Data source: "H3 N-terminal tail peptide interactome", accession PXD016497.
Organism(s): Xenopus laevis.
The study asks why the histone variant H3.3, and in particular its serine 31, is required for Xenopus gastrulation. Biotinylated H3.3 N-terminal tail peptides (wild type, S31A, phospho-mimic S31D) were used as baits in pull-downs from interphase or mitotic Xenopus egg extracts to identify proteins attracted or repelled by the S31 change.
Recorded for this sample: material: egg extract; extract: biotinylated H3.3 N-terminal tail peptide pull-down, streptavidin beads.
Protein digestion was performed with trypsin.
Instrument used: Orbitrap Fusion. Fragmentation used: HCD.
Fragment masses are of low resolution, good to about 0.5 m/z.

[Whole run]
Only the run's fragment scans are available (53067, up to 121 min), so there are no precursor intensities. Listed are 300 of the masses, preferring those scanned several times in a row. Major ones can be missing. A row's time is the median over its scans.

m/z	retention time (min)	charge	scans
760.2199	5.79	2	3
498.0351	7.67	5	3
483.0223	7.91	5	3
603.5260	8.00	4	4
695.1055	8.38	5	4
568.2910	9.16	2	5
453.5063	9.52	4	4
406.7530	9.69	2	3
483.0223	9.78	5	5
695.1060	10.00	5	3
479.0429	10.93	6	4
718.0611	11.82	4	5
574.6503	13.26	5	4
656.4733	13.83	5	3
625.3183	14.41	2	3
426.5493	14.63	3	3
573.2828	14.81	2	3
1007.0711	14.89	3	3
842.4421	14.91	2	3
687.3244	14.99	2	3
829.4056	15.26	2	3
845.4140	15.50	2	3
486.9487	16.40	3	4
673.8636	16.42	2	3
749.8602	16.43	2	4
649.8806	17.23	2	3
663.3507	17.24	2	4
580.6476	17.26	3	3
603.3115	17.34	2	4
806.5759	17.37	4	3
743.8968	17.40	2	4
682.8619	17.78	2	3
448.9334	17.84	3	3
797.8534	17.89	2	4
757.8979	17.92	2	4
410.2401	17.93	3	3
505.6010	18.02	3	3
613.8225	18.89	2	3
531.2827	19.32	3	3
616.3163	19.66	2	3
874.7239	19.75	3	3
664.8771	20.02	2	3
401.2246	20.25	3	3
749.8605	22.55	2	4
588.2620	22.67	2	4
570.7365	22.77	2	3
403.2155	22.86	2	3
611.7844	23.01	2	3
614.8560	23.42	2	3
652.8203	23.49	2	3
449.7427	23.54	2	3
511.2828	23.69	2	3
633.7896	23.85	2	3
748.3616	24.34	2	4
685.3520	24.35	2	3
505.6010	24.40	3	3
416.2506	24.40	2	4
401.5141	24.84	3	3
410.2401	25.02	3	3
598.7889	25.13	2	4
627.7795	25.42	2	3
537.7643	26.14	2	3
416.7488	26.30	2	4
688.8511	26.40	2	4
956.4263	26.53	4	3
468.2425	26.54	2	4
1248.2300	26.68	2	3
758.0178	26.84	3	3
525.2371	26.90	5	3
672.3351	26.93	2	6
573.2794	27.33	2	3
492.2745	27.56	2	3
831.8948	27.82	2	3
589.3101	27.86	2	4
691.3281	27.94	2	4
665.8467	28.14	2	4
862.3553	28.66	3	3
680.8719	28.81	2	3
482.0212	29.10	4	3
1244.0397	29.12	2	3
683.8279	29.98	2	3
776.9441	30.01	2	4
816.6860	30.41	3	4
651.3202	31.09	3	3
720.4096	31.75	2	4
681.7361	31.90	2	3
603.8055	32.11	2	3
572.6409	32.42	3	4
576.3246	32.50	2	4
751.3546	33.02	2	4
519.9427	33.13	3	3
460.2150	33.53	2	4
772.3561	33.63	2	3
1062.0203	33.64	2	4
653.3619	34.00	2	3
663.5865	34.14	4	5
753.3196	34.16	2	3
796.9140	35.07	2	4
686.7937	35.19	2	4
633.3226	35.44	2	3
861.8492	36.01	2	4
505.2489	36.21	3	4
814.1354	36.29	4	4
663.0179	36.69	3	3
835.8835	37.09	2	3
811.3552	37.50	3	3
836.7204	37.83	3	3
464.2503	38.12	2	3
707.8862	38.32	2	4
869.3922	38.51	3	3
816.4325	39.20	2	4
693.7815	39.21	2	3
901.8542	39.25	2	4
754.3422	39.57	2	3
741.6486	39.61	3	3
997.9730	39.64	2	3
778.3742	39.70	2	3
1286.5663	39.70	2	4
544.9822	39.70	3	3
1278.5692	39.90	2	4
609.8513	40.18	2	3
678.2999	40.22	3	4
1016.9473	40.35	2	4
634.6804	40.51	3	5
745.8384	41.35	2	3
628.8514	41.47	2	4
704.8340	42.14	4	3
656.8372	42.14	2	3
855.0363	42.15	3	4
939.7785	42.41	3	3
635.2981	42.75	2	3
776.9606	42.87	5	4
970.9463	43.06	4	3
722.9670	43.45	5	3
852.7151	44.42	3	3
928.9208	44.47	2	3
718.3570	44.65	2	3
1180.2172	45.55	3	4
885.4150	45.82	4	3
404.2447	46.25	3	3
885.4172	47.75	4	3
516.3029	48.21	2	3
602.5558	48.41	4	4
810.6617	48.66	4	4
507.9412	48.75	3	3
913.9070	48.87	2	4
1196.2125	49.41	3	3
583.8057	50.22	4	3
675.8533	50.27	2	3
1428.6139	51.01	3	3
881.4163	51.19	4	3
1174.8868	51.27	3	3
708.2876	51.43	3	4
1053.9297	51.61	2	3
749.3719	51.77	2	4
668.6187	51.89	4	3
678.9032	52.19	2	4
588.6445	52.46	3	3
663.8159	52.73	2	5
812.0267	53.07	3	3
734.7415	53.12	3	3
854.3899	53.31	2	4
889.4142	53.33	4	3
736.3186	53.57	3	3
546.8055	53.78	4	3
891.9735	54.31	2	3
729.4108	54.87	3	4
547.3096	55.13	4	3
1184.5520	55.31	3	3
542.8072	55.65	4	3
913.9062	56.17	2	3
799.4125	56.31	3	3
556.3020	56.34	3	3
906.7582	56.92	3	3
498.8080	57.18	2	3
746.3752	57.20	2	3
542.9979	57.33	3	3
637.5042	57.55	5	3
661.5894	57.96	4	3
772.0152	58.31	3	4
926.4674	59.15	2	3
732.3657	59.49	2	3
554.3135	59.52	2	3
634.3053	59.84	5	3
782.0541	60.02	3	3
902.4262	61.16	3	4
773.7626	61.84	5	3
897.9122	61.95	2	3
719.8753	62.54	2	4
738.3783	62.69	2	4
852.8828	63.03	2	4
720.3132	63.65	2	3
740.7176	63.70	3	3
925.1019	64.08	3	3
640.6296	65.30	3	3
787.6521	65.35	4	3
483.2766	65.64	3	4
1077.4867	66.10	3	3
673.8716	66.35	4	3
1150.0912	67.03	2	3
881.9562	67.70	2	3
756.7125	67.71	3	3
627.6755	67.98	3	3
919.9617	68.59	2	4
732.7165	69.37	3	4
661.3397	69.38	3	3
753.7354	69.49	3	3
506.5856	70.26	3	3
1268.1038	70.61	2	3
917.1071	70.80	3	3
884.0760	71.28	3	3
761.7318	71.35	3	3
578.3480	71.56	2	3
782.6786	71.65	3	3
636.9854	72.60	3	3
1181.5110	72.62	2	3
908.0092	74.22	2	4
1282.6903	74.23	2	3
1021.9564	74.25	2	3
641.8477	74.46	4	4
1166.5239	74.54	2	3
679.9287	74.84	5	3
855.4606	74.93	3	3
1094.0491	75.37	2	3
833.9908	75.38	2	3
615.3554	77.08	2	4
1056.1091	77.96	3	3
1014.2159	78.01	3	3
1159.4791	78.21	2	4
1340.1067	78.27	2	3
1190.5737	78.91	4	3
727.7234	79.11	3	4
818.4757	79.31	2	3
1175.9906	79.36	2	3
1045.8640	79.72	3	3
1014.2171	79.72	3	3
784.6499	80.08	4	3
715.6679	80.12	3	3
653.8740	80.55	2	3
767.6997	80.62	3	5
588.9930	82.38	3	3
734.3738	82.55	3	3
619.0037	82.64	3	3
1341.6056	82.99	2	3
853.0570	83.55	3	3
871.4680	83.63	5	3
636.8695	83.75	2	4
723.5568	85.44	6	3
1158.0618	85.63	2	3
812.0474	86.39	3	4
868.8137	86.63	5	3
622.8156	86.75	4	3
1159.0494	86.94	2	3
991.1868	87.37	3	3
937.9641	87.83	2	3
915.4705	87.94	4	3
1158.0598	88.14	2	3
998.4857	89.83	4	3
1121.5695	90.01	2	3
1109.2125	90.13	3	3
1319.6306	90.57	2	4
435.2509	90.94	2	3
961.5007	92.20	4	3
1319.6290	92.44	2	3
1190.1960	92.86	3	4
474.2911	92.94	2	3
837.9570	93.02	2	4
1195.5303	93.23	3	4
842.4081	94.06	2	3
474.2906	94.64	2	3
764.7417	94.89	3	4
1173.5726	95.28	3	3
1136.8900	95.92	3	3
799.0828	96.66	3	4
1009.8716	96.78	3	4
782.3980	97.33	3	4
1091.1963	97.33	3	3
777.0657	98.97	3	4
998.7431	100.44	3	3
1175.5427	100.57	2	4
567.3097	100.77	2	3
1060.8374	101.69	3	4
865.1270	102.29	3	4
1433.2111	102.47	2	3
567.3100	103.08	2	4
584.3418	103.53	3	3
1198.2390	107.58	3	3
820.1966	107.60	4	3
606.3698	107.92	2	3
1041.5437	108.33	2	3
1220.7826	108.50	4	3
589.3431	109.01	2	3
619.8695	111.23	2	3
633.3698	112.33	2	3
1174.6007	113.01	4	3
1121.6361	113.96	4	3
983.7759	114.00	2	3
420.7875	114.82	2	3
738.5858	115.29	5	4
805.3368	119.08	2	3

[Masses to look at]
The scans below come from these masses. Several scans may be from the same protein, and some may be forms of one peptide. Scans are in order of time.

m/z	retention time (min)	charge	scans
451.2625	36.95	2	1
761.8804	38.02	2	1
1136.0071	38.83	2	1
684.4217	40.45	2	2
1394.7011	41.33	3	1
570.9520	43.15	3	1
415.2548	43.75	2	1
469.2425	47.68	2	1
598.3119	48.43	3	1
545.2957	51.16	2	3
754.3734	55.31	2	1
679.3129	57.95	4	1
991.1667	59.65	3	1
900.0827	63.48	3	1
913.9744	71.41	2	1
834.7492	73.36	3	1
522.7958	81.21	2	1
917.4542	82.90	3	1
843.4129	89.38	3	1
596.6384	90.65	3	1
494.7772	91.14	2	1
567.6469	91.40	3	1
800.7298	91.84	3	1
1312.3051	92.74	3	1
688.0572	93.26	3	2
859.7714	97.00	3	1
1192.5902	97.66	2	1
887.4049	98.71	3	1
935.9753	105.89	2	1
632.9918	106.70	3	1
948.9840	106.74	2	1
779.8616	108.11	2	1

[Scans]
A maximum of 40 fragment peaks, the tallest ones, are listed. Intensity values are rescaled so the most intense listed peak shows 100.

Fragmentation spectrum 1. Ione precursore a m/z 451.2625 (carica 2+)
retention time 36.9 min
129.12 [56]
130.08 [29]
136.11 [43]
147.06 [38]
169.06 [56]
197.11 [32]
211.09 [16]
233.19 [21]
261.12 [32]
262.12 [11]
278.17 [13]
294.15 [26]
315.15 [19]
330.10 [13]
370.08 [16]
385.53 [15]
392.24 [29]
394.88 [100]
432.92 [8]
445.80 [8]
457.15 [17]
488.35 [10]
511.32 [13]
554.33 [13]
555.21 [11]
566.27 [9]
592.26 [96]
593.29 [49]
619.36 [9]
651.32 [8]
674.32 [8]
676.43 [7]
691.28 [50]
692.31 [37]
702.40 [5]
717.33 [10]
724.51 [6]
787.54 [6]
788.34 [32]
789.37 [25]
Peak labels: 147.06 = y_1, 278.17 = y_2, 392.24 = y_3, 592.26 = y_5, 691.28 = y_6, 788.34 = y_7, 394.88 = y_7++, 211.09 = b_2, 129.12 = y_1-H2O, 261.12 = y_2-NH3, 674.32 = y_6-NH3, 593.29 = y_5 isotope
Top hit: IPVSLNMK
Assignment confidence: secure
Runners-up: n/a

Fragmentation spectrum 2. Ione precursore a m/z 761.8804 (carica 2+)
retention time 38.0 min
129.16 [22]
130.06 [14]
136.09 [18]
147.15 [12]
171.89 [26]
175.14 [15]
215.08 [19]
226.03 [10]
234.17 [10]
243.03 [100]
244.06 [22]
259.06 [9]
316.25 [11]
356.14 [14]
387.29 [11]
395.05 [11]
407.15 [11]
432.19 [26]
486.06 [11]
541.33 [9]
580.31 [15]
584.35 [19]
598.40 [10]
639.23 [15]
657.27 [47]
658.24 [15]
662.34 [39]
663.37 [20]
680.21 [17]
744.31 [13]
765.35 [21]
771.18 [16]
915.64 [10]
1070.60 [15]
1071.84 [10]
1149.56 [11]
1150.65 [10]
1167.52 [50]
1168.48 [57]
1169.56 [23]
Peak labels: 147.15 = y_1, 407.15 = y_3, 662.34 = y_6, 1070.60 = y_10, 1167.52 = y_11, 584.35 = y_11++, 171.89 = b_2, 243.03 = b_3, 356.14 = b_4, 1149.56 = y_11-H2O, 226.03 = b_3-NH3, 580.31 = b_7-NH3, 215.08 = a_3, 136.09 = Y immonium, 663.37 = y_6 isotope, 1150.65 = y_11-H2O isotope
Top hit: NGAIPSGYTPGTPYK
Assignment confidence: secure
Runners-up: n/a

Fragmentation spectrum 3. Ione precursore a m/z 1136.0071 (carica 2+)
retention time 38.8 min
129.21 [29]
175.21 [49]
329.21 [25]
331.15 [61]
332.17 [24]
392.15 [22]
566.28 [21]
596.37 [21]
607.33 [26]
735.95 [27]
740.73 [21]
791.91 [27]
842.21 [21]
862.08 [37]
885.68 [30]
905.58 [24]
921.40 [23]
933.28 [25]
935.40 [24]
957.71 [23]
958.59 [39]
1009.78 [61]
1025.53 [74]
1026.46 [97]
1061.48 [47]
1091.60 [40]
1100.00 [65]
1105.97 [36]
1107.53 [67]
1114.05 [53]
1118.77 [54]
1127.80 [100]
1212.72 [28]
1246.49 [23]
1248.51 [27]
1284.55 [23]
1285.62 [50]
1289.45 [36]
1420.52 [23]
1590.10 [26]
Peak labels: no assignments
Top hit: unidentified

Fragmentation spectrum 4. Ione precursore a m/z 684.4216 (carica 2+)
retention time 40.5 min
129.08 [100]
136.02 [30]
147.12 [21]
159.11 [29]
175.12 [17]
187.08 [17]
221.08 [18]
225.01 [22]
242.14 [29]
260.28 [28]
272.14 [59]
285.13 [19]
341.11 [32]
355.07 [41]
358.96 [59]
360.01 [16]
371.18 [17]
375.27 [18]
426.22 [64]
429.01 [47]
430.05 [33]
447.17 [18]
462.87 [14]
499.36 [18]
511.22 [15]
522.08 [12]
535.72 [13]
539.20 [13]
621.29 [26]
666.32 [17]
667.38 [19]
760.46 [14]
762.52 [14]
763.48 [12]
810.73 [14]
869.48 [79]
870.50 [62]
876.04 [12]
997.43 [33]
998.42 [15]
Peak labels: 175.12 = y_1, 869.48 = y_8, 997.43 = y_9, 159.11 = b_2, 272.14 = b_3, 371.18 = b_4, 499.36 = b_5, 810.73 = b_8, 998.42 = y_9 isotope
Top hit: SALVKPITINVGR
Assignment confidence: secure
Runners-up: n/a

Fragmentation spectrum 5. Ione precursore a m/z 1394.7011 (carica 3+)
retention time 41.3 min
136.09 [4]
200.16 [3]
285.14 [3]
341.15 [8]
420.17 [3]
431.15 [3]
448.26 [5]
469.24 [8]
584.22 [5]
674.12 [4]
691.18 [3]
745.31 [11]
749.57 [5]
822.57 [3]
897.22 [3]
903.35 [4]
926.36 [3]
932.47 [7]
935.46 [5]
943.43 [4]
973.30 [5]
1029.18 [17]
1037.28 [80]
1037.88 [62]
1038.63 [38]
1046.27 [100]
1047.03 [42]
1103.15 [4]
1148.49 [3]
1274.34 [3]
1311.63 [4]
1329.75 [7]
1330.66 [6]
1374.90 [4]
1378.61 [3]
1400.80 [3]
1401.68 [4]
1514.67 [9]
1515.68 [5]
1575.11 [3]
Peak labels: 1311.63 = y_11, 1401.68 = b_13, 935.46 = b_17++, 1037.28 = b_19++, 341.15 = b_4-H2O
Top hit: ASSLEEEIETLKAENKPFGDVLKQLVMVLCSEENMQK picked at isotope +2
Assignment confidence: uncertain
Runners-up: n/a

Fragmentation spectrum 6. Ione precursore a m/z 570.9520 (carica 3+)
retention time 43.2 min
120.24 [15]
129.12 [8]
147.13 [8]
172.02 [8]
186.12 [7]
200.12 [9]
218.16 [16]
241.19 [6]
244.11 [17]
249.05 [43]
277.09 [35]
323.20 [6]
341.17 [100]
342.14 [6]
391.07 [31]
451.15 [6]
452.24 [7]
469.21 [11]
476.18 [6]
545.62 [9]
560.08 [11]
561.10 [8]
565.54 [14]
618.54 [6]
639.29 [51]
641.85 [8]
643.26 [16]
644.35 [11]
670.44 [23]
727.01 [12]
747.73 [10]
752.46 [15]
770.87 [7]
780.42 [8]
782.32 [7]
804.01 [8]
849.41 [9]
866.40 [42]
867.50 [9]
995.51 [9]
Peak labels: 147.13 = y_1, 218.16 = y_2, 341.17 = y_6++, 780.42 = b_6, 565.54 = b_9++, 747.73 = b_12++, 129.12 = y_1-H2O, 200.12 = y_2-H2O
Top hit: QYPMEMHIVHINAK
Assignment confidence: outside chance
Runners-up: QEIFHKM[Oxidation]KSMESAK picked at isotope +1, outside chance
The evidence is split between these peptides.

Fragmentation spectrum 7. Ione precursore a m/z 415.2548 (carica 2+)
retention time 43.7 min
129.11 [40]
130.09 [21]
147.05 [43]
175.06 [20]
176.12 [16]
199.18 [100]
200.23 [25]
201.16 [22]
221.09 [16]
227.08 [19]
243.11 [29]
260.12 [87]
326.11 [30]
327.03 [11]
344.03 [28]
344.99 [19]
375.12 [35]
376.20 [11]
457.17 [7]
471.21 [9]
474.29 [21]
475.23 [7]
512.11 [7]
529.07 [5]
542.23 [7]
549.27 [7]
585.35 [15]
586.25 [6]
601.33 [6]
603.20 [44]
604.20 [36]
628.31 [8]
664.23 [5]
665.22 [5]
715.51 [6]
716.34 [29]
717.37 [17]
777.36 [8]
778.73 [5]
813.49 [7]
Peak labels: 147.05 = y_1, 260.12 = y_2, 375.12 = y_3, 474.29 = y_4, 603.20 = y_5, 716.34 = y_6, 227.08 = b_2, 129.11 = y_1-H2O, 243.11 = y_2-NH3, 457.17 = y_4-NH3, 585.35 = y_5-H2O, 199.18 = a_2, 542.23 = a_5, 376.20 = y_3 isotope, 475.23 = y_4 isotope, 717.37 = y_6 isotope
Top hit: LLEVDLK
Assignment confidence: probable
Runners-up: IIVDELK, outside chance
The evidence is split between these peptides.

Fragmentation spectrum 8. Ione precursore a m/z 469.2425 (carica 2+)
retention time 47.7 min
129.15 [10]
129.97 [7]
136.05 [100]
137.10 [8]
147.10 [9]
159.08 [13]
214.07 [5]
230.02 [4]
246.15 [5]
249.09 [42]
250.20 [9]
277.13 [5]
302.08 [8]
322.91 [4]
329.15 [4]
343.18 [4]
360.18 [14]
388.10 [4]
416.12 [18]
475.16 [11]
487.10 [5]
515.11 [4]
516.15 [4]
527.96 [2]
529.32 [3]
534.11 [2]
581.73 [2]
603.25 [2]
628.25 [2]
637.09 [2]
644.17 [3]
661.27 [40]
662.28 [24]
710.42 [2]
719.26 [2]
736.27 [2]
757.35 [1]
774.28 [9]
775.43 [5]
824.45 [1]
Peak labels: 147.10 = y_1, 246.15 = y_2, 360.18 = y_3, 475.16 = y_4, 661.27 = y_5, 277.13 = b_2, 129.15 = y_1-H2O, 343.18 = y_3-NH3, 644.17 = y_5-NH3, 757.35 = y_6-NH3, 249.09 = a_2, 774.28 = y_6 or b_6-NH3, 159.08 = W immonium
Top hit: YLWDNVK
Assignment confidence: secure
Runners-up: n/a

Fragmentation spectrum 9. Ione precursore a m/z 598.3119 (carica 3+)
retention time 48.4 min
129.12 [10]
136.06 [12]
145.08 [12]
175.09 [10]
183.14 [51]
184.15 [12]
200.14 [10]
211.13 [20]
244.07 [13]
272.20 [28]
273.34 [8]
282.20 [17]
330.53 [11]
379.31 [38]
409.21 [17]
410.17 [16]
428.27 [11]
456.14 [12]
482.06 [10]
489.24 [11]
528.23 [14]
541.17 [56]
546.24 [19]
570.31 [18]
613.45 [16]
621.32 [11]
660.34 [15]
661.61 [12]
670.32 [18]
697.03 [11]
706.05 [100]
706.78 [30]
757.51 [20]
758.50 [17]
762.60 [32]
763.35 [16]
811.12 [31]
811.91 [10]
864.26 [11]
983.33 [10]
Peak labels: 244.07 = y_2, 456.14 = b_8++, 570.31 = b_10++, 670.32 = b_12++, 129.12 = y_1-H2O
Top hit: SPTFEVFCDLSLPIPK
Assignment confidence: outside chance
Runners-up: n/a

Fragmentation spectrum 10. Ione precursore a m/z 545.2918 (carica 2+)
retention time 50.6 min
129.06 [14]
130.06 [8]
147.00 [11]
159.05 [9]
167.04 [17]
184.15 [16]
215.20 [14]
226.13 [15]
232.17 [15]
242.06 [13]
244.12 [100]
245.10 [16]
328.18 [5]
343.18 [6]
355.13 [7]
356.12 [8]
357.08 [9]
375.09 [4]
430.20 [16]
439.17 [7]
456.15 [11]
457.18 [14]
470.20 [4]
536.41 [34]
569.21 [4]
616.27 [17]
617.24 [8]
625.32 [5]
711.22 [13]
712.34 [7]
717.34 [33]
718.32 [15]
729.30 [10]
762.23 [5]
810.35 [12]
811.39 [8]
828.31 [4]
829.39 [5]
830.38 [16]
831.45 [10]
Peak labels: 147.00 = y_1, 244.12 = y_2, 343.18 = y_3, 430.20 = y_4, 616.27 = y_5, 717.34 = y_6, 830.38 = y_7, 129.06 = y_1-H2O, 226.13 = y_2-H2O, 242.06 = b_2-H2O, 355.13 = b_3-H2O, 356.12 = b_3-NH3, 456.15 = b_4-H2O, 457.18 = b_4-NH3, 729.30 = b_6-H2O, 828.31 = b_7-H2O, 829.39 = b_7-NH3, 232.17 = a_2, 536.41 = precursor-H2O++, 159.05 = W immonium, 617.24 = y_5 isotope, 718.32 = y_6 isotope, 831.45 = y_7 isotope
Top hit: QMITWSVPK
Assignment confidence: secure
Runners-up: n/a

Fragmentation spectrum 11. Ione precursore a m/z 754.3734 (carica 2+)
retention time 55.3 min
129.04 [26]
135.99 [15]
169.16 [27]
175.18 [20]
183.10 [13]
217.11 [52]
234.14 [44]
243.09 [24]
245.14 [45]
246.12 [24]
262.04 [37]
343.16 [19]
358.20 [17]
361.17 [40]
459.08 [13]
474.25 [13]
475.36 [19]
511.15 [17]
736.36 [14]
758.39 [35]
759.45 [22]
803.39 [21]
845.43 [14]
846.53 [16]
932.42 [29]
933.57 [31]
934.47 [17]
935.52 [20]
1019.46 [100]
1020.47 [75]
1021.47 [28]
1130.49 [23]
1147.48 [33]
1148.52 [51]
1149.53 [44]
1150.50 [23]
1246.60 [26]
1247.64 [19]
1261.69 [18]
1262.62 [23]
Peak labels: 175.18 = y_1, 474.25 = y_4, 803.39 = y_7, 932.42 = y_8, 1019.46 = y_9, 1147.48 = y_10, 1246.60 = y_11, 262.04 = b_2, 361.17 = b_3, 1130.49 = y_10-NH3, 245.14 = b_2-NH3, 343.16 = b_3-H2O, 234.14 = a_2, 1020.47 = y_9 isotope, 1247.64 = y_11 isotope
Top hit: NFVQSEISEAVER
Assignment confidence: secure
Runners-up: n/a

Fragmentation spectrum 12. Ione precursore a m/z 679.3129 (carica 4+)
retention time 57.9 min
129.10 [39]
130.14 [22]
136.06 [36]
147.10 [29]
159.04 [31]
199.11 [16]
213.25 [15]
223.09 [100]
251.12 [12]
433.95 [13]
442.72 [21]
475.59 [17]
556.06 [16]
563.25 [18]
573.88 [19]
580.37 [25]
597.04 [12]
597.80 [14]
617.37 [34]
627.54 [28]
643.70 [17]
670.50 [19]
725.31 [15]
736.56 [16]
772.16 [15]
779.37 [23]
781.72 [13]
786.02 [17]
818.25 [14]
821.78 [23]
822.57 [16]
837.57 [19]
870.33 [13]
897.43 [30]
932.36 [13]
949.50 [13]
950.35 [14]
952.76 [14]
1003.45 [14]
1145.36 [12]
Peak labels: 147.10 = y_1, 779.37 = y_6, 949.50 = y_8, 475.59 = y_8++, 251.12 = b_2, 1003.45 = b_9, 818.25 = b_14++, 129.10 = y_1-H2O, 223.09 = a_2, 136.06 = Y immonium
Top hit: SYPGVM[Oxidation]HNTNQEEMMAVKDFLEK
Assignment confidence: uncertain
Runners-up: SYPGVMHNTNQEEM[Oxidation]MAVKDFLEK, outside chance; SYPGVMHNTNQEEMM[Oxidation]AVKDFLEK, outside chance
These differ only in where the modification sits.

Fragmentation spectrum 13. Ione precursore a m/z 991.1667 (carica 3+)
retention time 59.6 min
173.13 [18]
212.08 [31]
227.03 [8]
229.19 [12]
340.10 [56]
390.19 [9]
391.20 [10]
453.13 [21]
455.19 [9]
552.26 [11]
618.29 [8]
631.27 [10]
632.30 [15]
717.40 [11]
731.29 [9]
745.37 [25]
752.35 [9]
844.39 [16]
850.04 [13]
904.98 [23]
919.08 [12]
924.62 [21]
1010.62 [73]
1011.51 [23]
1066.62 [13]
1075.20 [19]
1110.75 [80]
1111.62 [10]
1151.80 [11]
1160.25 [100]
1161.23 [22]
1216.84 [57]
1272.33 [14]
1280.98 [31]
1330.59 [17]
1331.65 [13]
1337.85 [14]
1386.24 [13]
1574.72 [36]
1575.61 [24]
Peak labels: 1330.59 = y_11, 1574.72 = y_13, 1010.62 = y_17++, 1075.20 = y_18++, 717.40 = y_18+++, 1110.75 = y_19++, 1160.25 = y_20++, 1216.84 = y_21++, 1280.98 = y_22++, 1337.85 = y_23++, 1386.24 = y_24++, 752.35 = b_7, 173.13 = a_2, 924.62 = y_24+++ or a_9, 1331.65 = y_11 isotope, 1575.61 = y_13 isotope
Top hit: SLPNQIVAEPNPHPFPSVQQMQQTQR
Assignment confidence: probable
Runners-up: n/a

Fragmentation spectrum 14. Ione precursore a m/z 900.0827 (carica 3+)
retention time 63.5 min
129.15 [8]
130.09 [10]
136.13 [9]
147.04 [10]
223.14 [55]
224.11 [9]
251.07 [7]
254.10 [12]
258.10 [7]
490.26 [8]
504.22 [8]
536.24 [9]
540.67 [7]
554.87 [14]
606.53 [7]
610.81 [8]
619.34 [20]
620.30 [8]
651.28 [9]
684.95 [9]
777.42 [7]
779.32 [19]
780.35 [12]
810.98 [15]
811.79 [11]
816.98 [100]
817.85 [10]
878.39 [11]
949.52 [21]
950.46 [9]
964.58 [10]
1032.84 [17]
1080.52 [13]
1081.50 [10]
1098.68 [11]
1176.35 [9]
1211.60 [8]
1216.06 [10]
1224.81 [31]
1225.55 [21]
Peak labels: 147.04 = y_1, 536.24 = y_4, 651.28 = y_5, 779.32 = y_6, 878.39 = y_7, 949.52 = y_8, 1080.52 = y_9, 540.67 = y_9++, 1211.60 = y_10, 1032.84 = y_17++, 1176.35 = y_20++, 1224.81 = y_21++, 816.98 = y_21+++, 251.07 = b_2, 504.22 = b_5, 258.10 = y_2-H2O, 223.14 = a_2, 1216.06 = y_21-NH3++ or y_21-H2O++, 136.13 = Y immonium, 780.35 = y_6 isotope, 950.46 = y_8 isotope, 1081.50 = y_9 isotope
Top hit: SYPGVMHNTNQEEMMAVKDFLEK
Assignment confidence: secure
Runners-up: n/a

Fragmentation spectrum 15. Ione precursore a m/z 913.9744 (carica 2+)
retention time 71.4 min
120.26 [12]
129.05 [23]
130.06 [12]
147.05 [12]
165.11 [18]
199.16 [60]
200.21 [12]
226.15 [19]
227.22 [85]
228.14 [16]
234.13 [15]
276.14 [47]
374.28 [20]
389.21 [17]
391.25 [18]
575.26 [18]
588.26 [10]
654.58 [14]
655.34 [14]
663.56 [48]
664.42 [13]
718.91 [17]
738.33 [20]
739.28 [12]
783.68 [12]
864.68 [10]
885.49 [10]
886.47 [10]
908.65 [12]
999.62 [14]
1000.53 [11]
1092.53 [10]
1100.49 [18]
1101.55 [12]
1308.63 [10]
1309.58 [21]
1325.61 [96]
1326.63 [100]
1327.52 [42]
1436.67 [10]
Peak labels: 147.05 = y_1, 234.13 = y_2, 575.26 = y_5, 738.33 = y_6, 885.49 = y_7, 999.62 = y_8, 1100.49 = y_9, 1325.61 = y_11, 663.56 = y_11++, 227.22 = b_2, 374.28 = b_3, 129.05 = y_1-H2O, 1308.63 = y_11-NH3, 1436.67 = y_12-NH3, 199.16 = a_2, 739.28 = y_6 isotope, 1101.55 = y_9 isotope, 1326.63 = y_11 isotope
Top hit: ILFQPQTNFYNNLSK
Assignment confidence: secure
Runners-up: n/a

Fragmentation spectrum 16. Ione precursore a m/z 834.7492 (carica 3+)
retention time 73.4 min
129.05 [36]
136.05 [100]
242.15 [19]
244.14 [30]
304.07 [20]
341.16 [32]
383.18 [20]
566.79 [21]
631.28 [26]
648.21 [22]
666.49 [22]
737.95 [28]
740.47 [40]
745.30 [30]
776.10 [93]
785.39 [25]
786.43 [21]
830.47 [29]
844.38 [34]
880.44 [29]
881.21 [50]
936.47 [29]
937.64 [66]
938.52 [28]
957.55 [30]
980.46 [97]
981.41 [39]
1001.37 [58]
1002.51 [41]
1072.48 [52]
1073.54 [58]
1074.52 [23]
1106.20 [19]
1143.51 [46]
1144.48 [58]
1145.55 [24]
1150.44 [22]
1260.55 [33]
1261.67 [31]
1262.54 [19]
Peak labels: 785.39 = y_6, 1001.37 = y_8, 1072.48 = y_9, 1143.51 = y_10, 1106.20 = y_20++, 737.95 = y_20+++, 129.05 = b_2, 745.30 = b_7, 844.38 = b_8, 957.55 = b_9, 1260.55 = b_12, 631.28 = b_12++, 1150.44 = b_21++, 136.05 = Y immonium, 1002.51 = y_8 isotope, 1261.67 = b_12 isotope
Top hit: AGYPDKIVIGMDVAASEFYRDGK
Assignment confidence: secure
Runners-up: n/a

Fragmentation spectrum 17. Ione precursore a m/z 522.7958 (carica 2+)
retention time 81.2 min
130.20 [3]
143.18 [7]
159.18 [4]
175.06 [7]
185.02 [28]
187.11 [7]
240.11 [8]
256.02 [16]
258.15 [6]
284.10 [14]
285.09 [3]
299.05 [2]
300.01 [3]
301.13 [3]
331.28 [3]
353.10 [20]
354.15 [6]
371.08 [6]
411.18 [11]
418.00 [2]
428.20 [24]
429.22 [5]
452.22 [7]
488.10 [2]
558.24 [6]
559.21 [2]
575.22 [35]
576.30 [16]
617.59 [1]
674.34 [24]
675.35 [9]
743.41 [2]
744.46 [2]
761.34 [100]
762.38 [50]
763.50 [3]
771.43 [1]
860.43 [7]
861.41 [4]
Peak labels: 175.06 = y_1, 331.28 = y_3, 428.20 = y_4, 575.22 = y_5, 674.34 = y_6, 761.34 = y_7, 860.43 = y_8, 185.02 = b_2, 284.10 = b_3, 371.08 = b_4, 771.43 = b_8, 411.18 = y_4-NH3, 558.24 = y_5-NH3, 353.10 = b_4-H2O, 452.22 = b_5-H2O, 256.02 = a_3 or y_2-H2O, 429.22 = y_4 isotope, 559.21 = y_5-NH3 isotope, 576.30 = y_5 isotope, 675.35 = y_6 isotope, 762.38 = y_7 isotope, 861.41 = y_8 isotope
Top hit: [Acetyl]-AAVSVFPGVR
Assignment confidence: secure
Runners-up: n/a

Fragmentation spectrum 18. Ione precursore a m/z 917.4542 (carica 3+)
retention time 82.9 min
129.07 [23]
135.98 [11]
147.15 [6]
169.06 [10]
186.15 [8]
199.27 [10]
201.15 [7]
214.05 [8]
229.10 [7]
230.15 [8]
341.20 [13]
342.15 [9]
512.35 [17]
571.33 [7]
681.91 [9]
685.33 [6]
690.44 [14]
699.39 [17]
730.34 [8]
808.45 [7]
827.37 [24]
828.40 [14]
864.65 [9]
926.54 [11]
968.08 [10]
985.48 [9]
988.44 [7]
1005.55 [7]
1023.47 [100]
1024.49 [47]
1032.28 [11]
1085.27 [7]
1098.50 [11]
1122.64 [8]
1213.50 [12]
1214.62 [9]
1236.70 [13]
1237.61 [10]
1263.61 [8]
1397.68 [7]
Peak labels: 147.15 = y_1, 229.10 = y_3++, 571.33 = y_5, 699.39 = y_6, 827.37 = y_8, 926.54 = y_9, 1023.47 = y_10, 512.35 = y_10++, 1122.64 = y_11, 1236.70 = y_12, 985.48 = b_8, 1098.50 = b_9, 1213.50 = b_10, 864.65 = b_15++, 129.07 = y_1-H2O, 1005.55 = y_10-H2O, 1397.68 = b_12-H2O, 135.98 = Y immonium, 828.40 = y_8 isotope, 1024.49 = y_10 isotope, 1214.62 = b_10 isotope, 1237.61 = y_12 isotope
Top hit: KYGLMDNYLDTTVNVPVGAQGGYFK
Assignment confidence: secure
Runners-up: n/a

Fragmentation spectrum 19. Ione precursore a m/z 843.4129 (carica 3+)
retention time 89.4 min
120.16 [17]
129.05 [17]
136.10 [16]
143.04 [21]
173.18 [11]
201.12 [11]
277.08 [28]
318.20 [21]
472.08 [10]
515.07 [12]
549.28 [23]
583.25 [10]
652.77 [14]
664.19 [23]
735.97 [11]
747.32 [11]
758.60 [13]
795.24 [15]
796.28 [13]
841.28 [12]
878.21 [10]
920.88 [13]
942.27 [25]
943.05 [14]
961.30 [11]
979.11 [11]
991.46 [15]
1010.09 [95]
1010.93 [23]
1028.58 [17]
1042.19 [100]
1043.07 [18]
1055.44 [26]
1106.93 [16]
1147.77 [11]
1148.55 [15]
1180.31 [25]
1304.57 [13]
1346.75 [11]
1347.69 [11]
Peak labels: no assignments
Top hit: no confident match

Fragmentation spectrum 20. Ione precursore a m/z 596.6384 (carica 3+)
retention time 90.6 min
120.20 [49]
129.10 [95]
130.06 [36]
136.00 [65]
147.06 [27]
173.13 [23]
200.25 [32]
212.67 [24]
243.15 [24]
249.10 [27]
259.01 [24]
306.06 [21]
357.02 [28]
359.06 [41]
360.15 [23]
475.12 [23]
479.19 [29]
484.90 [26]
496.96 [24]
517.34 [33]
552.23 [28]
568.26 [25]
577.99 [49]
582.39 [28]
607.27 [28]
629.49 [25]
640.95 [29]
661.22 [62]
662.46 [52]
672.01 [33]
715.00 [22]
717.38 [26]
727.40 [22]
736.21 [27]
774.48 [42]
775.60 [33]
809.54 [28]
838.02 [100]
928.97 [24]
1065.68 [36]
Against scan 8, the neutral mass is about 850.42 Da heavier. Recurring here: scan 8's y_1, y_4 and y_5.
Peak labels: 147.06 = y_1, 475.12 = y_4, 661.22 = y_5, 774.48 = y_6, 1065.68 = y_8, 607.27 = y_9++, 736.21 = y_11++, 809.54 = y_12++, 838.02 = y_13++, 715.00 = b_11++, 129.10 = y_1-H2O, 120.20 = F immonium, 136.00 = Y immonium
Top hit: LGFEEFKYLWDNVK
Assignment confidence: secure
Runners-up: n/a

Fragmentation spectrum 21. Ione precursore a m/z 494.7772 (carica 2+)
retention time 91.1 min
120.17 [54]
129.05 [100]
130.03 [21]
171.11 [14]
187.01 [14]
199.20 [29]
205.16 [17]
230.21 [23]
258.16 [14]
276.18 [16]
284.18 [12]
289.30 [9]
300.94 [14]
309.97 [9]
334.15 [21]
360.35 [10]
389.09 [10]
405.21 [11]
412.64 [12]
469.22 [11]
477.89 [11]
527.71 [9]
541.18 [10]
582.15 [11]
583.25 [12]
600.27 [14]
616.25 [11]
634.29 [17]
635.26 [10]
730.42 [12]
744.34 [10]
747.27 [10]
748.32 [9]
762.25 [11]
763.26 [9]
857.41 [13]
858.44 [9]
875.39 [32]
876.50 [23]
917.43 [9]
Peak labels: no assignments
Top hit: unidentified

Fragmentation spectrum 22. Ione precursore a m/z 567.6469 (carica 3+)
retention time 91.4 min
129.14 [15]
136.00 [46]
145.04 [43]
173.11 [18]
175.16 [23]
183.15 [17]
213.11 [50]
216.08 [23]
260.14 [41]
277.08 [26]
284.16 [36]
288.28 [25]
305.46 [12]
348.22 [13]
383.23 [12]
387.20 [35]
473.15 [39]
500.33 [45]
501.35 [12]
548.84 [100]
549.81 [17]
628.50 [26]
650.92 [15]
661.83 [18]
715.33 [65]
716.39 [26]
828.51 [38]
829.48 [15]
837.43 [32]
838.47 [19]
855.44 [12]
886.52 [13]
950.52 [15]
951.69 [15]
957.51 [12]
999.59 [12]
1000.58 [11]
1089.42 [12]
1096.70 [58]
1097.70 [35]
Peak labels: 175.16 = y_1, 288.28 = y_2, 387.20 = y_3, 500.33 = y_4, 628.50 = y_5, 715.33 = y_6, 828.51 = y_7, 957.51 = y_8, 650.92 = y_11++, 183.15 = b_2-H2O, 284.16 = b_3-H2O, 383.23 = b_4-H2O, 855.44 = b_8-H2O, 173.11 = a_2, 501.35 = y_4 isotope, 716.39 = y_6 isotope, 829.48 = y_7 isotope
Top hit: LSTVPDMELSQLVLR
Assignment confidence: secure
Runners-up: n/a

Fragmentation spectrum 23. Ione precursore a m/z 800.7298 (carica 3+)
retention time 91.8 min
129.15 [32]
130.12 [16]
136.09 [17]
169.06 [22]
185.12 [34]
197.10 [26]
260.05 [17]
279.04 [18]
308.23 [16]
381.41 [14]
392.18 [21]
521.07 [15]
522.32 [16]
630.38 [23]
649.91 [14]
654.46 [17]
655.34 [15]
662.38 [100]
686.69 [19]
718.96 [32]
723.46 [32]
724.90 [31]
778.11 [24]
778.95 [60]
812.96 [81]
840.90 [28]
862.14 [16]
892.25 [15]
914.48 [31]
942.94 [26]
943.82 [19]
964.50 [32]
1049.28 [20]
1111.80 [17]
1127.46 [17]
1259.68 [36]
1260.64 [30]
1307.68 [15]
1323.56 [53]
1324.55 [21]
Peak labels: 197.10 = y_3++, 522.32 = y_4, 1127.46 = y_10, 1323.56 = y_12, 662.38 = y_12++, 718.96 = y_13++, 840.90 = y_15++, 914.48 = y_16++, 185.12 = b_2, 964.50 = b_8, 1324.55 = y_12 isotope
Top hit: LAMQEFMILPVGADSFKEAM[Oxidation]R
Assignment confidence: probable
Runners-up: n/a

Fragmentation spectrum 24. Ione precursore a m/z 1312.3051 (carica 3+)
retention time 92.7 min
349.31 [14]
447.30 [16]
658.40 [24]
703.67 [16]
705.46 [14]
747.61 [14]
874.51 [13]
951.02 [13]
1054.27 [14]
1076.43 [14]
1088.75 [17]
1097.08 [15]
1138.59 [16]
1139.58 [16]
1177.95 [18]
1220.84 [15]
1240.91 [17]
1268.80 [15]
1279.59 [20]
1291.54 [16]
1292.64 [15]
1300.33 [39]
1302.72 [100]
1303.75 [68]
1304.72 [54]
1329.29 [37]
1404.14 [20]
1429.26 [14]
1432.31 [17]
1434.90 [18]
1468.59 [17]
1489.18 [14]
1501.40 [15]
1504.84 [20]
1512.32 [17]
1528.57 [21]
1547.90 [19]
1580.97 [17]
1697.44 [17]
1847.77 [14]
Peak labels: no assignments
Top hit: unknown

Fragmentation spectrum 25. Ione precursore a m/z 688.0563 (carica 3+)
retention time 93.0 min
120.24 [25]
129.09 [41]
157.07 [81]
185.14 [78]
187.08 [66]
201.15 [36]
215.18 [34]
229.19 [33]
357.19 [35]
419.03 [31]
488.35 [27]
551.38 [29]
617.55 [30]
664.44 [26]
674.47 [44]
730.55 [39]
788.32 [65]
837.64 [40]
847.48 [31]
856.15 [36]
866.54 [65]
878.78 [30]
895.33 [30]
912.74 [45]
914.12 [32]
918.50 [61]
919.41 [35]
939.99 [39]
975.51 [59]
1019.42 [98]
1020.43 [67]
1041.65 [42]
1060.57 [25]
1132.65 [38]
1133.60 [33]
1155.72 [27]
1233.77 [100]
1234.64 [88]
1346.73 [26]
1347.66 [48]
Peak labels: 488.35 = y_4, 918.50 = y_8, 1019.42 = y_9, 1132.65 = y_10, 1233.77 = y_11, 617.55 = y_11++, 1346.73 = y_12, 837.64 = y_15++, 939.99 = y_17++, 975.51 = y_18++, 185.14 = b_2, 129.09 = y_1-H2O, 157.07 = a_2, 730.55 = y_13++ or y_6, 788.32 = y_14++ or b_15++, 120.24 = F immonium, 919.41 = y_8 isotope, 1020.43 = y_9 isotope, 1133.60 = y_10 isotope, 1234.64 = y_11 isotope
Top hit: IAFGVDLLTLTSTEIANRK
Assignment confidence: secure
Runners-up: n/a

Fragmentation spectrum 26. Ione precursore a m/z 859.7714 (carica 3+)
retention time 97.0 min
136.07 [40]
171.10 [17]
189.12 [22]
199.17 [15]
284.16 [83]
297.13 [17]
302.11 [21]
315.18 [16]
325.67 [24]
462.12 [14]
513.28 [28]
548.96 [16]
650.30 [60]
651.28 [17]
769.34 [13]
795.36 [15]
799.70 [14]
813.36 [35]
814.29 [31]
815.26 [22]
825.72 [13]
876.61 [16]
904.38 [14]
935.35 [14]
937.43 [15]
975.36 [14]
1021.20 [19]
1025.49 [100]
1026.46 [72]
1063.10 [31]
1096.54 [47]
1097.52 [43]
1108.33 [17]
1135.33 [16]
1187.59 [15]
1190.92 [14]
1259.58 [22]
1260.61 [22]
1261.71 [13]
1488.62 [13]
Peak labels: 650.30 = y_6, 325.67 = y_6++, 813.36 = y_7, 1025.49 = y_9, 513.28 = y_9++, 1096.54 = y_10, 548.96 = y_10++, 1259.58 = y_11, 189.12 = b_2, 302.11 = b_3, 876.61 = b_8, 825.72 = b_15++, 171.10 = b_2-H2O, 284.16 = b_3-H2O, 1187.59 = b_11-H2O, 795.36 = y_7-H2O or y_14++, 136.07 = Y immonium, 651.28 = y_6 isotope, 1026.46 = y_9 isotope
Top hit: STLINSLFLTDLYAPDYPGPSHR
Assignment confidence: probable
Runners-up: n/a

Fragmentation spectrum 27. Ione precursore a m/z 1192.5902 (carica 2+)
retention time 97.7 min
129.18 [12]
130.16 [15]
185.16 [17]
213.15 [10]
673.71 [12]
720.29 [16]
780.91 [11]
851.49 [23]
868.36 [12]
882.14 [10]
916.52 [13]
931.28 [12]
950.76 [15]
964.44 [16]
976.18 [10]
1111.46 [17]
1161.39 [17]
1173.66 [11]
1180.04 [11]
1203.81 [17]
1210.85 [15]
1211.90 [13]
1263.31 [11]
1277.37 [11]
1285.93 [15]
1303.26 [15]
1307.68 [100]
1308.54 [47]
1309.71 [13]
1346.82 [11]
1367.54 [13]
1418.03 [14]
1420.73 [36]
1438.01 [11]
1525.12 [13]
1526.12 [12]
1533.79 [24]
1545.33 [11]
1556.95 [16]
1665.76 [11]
Relative to scan 23, this peptide measures about 16.00 Da lighter. Recurring here: scan 23's b_2 and b_8. Moved by the same mass: that scan's y_10 to 1111.46, y_12 to 1307.68.
Peak labels: 868.36 = y_7, 1111.46 = y_10, 1307.68 = y_12, 1420.73 = y_13, 1533.79 = y_14, 185.16 = b_2, 720.29 = b_6, 964.44 = b_8, 851.49 = b_7 or y_7-NH3, 1308.54 = y_12 isotope
Top hit: LAMQEFMILPVGADSFKEAMR
Assignment confidence: probable
Runners-up: n/a

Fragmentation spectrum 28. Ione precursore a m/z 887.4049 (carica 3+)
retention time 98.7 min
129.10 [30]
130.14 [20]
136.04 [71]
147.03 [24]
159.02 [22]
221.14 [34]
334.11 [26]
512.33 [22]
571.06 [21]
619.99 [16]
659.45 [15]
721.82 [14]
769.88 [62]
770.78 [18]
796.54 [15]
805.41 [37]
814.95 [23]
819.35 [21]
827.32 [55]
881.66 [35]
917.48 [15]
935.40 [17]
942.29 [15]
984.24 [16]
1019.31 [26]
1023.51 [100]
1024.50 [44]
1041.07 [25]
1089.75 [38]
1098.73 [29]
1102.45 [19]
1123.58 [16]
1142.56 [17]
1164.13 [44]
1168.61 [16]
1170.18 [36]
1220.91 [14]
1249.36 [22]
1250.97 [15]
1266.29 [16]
Peak labels: no assignments
Top hit: no reliable match

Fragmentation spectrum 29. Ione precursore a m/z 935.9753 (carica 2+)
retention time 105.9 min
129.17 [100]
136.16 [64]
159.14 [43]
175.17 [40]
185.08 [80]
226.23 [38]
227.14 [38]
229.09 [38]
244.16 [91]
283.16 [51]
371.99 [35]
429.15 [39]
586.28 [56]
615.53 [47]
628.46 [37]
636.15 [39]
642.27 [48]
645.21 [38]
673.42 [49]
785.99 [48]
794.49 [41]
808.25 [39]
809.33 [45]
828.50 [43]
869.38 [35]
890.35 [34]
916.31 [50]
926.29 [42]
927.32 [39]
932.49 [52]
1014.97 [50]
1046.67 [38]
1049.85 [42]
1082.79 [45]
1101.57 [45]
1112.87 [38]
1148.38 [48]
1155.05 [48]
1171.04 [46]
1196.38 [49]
Peak labels: 244.16 = y_2, 586.28 = y_5, 673.42 = y_6, 1101.57 = y_9, 794.49 = y_13++, 185.08 = b_2, 129.17 = y_1-H2O, 226.23 = y_2-H2O, 159.14 = W immonium
Top hit: ALVDELEWEISQVDPK
Assignment confidence: secure
Runners-up: n/a

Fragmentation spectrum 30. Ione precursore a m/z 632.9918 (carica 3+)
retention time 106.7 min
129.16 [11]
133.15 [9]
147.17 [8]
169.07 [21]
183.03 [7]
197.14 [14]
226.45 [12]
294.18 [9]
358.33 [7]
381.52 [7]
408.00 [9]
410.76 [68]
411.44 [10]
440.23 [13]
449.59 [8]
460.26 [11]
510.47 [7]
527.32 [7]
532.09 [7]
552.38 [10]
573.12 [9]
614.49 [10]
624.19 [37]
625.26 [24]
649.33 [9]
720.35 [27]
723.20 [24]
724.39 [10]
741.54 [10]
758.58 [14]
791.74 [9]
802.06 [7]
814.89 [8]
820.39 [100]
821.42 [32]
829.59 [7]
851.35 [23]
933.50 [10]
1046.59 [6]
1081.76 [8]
Against scan 27, the neutral mass is about 487.21 Da lighter. The peaks in common include that scan's b_6. Shifted by that mass: scan 27's y_10 to 624.19 (y_6 here), y_12 to 820.39 (y_8 here), y_13 to 933.50 (y_9 here), y_14 to 1046.59 (y_10 here).
Peak labels: 147.17 = y_1, 294.18 = y_2, 624.19 = y_6, 723.20 = y_7, 820.39 = y_8, 410.76 = y_8++, 933.50 = y_9, 1046.59 = y_10, 791.74 = y_14++, 573.12 = b_5, 720.35 = b_6, 851.35 = b_7, 129.16 = y_1-H2O, 724.39 = y_7 isotope, 821.42 = y_8 isotope
Top hit: LAMQEFMILPVGADSFK
Assignment confidence: secure
Runners-up: n/a

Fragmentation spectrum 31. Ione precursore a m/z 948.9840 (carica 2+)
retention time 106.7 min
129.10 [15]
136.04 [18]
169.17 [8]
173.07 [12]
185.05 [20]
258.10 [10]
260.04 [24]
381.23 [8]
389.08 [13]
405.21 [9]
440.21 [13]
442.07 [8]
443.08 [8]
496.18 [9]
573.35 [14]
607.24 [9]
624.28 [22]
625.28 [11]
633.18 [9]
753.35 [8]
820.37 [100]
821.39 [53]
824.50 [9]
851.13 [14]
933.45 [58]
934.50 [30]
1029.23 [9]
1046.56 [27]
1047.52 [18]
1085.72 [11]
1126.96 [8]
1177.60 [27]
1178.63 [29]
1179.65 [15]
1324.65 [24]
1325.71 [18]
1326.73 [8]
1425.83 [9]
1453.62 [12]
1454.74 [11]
Same neutral mass as scan 30, in a different charge state and at about the same time. Recurring here: scan 30's b_5, y_6, y_8, y_9 and y_10.
Peak labels: 381.23 = y_3, 496.18 = y_4, 624.28 = y_6, 820.37 = y_8, 933.45 = y_9, 1046.56 = y_10, 1177.60 = y_11, 1324.65 = y_12, 1453.62 = y_13, 185.05 = b_2, 573.35 = b_5, 129.10 = y_1-H2O, 607.24 = y_6-NH3, 625.28 = y_6 isotope, 821.39 = y_8 isotope, 934.50 = y_9 isotope, 1047.52 = y_10 isotope, 1325.71 = y_12 isotope, 1454.74 = y_13 isotope
Top hit: LAMQEFMILPVGADSFK
Assignment confidence: secure
Runners-up: n/a

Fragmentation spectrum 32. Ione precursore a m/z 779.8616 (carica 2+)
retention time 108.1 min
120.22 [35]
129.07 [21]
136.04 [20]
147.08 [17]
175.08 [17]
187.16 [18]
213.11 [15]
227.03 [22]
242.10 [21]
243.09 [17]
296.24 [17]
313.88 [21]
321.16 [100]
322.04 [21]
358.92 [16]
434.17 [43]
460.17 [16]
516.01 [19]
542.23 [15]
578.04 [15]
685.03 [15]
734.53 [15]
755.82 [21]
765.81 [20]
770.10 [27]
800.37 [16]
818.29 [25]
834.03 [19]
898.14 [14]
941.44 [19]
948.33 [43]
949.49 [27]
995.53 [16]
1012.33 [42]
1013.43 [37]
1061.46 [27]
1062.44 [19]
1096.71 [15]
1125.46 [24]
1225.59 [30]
Peak labels: 175.08 = y_1, 460.17 = y_6, 770.10 = y_8, 898.14 = y_9, 1012.33 = y_10, 1125.46 = y_11, 321.16 = b_2, 434.17 = b_3, 120.22 = F immonium, 136.04 = Y immonium
Top hit: [Acetyl]-MFLINQYM[Oxidation]GGGGGR
Assignment confidence: secure
Runners-up: n/a

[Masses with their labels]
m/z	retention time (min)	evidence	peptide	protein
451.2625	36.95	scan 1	IPVSLNMK	lypla2.L
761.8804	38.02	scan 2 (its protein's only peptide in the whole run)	NGAIPSGYTPGTPYK	fam168b (rests on one peptide)
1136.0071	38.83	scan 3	unassigned	-
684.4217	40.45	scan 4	SALVKPITINVGR	ddx41.L
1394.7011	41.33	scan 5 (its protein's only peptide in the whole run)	ASSLEEEIETLKAENKPFGDVLKQLVMVLCSEENMQK picked at isotope +2 (only a guess)	lrpprc.L, if the peptide is right (rests on one peptide)
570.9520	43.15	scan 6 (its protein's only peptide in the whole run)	QYPMEMHIVHINAK (only a guess)	Carbonic anhydrase (A0A1L8I0J2), if the peptide is right (rests on one peptide)
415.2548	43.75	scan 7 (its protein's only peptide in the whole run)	LLEVDLK	srsf6.L (rests on one peptide)
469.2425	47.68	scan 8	YLWDNVK	capns2.L
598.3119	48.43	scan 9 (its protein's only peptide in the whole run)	SPTFEVFCDLSLPIPK (only a guess)	Ubiquitin carboxyl-terminal hydrolase (A0A8J1LLT6), if the peptide is right (rests on one peptide)
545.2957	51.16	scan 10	QMITWSVPK	Egg envelope component ZPAX (B7ZQD3)
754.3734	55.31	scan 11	NFVQSEISEAVER	prrc2b.S
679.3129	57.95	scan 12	SYPGVM[Oxidation]HNTNQEEMMAVKDFLEK (site uncertain)	lypla2.L
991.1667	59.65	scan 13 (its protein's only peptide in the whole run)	SLPNQIVAEPNPHPFPSVQQMQQTQR	tbc1d5.L (rests on one peptide)
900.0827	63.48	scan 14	SYPGVMHNTNQEEMMAVKDFLEK	lypla2.L
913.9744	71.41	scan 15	ILFQPQTNFYNNLSK	sec24c.S
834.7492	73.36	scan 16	AGYPDKIVIGMDVAASEFYRDGK	eno1
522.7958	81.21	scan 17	[Acetyl]-AAVSVFPGVR	carm1
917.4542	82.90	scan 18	KYGLMDNYLDTTVNVPVGAQGGYFK	Egg envelope component ZPAX (B7ZQD3)
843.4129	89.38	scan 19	unassigned	-
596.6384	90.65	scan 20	LGFEEFKYLWDNVK	capns2.L
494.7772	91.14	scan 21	unassigned	-
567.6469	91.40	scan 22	LSTVPDMELSQLVLR	Egg envelope component ZPAX (B7ZQD3)
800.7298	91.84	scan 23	LAMQEFMILPVGADSFKEAM[Oxidation]R	eno1
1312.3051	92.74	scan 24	unassigned	-
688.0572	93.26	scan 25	IAFGVDLLTLTSTEIANRK	Egg envelope component ZPAX (B7ZQD3)
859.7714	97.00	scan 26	STLINSLFLTDLYAPDYPGPSHR	septin7
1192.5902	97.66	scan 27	LAMQEFMILPVGADSFKEAMR	eno1
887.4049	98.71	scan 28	unassigned	-
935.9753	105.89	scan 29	ALVDELEWEISQVDPK	cnpy2.L
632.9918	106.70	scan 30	LAMQEFMILPVGADSFK	eno1
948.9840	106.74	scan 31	LAMQEFMILPVGADSFK	eno1
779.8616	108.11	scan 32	[Acetyl]-MFLINQYM[Oxidation]GGGGGR	capns2.L

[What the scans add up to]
- Scans 1, 12 and 14: 2 peptides of palmitoyl-protein hydrolase (lypla2.L, A0A1L8HFY0). These scans cover residues 62-69 and 204-226 of its 231 residues.
- Scans 8, 20 and 32: 3 peptides of Calpain small subunit 1 (capns2.L, A0A1L8F971). These scans cover residues 1-14 and 119-132 of its 228 residues.
- Scans 10, 18, 22 and 25: 4 peptides of Egg envelope component ZPAX (LOC398158, B7ZQD3). These scans cover residues 272-280, 297-339 and 622-636 of its 905 residues.
- Scans 16, 23, 27, 30 and 31: 3 peptides of Alpha-enolase (eno1, P08734). These scans cover residues 163-183 and 234-256 of its 434 residues.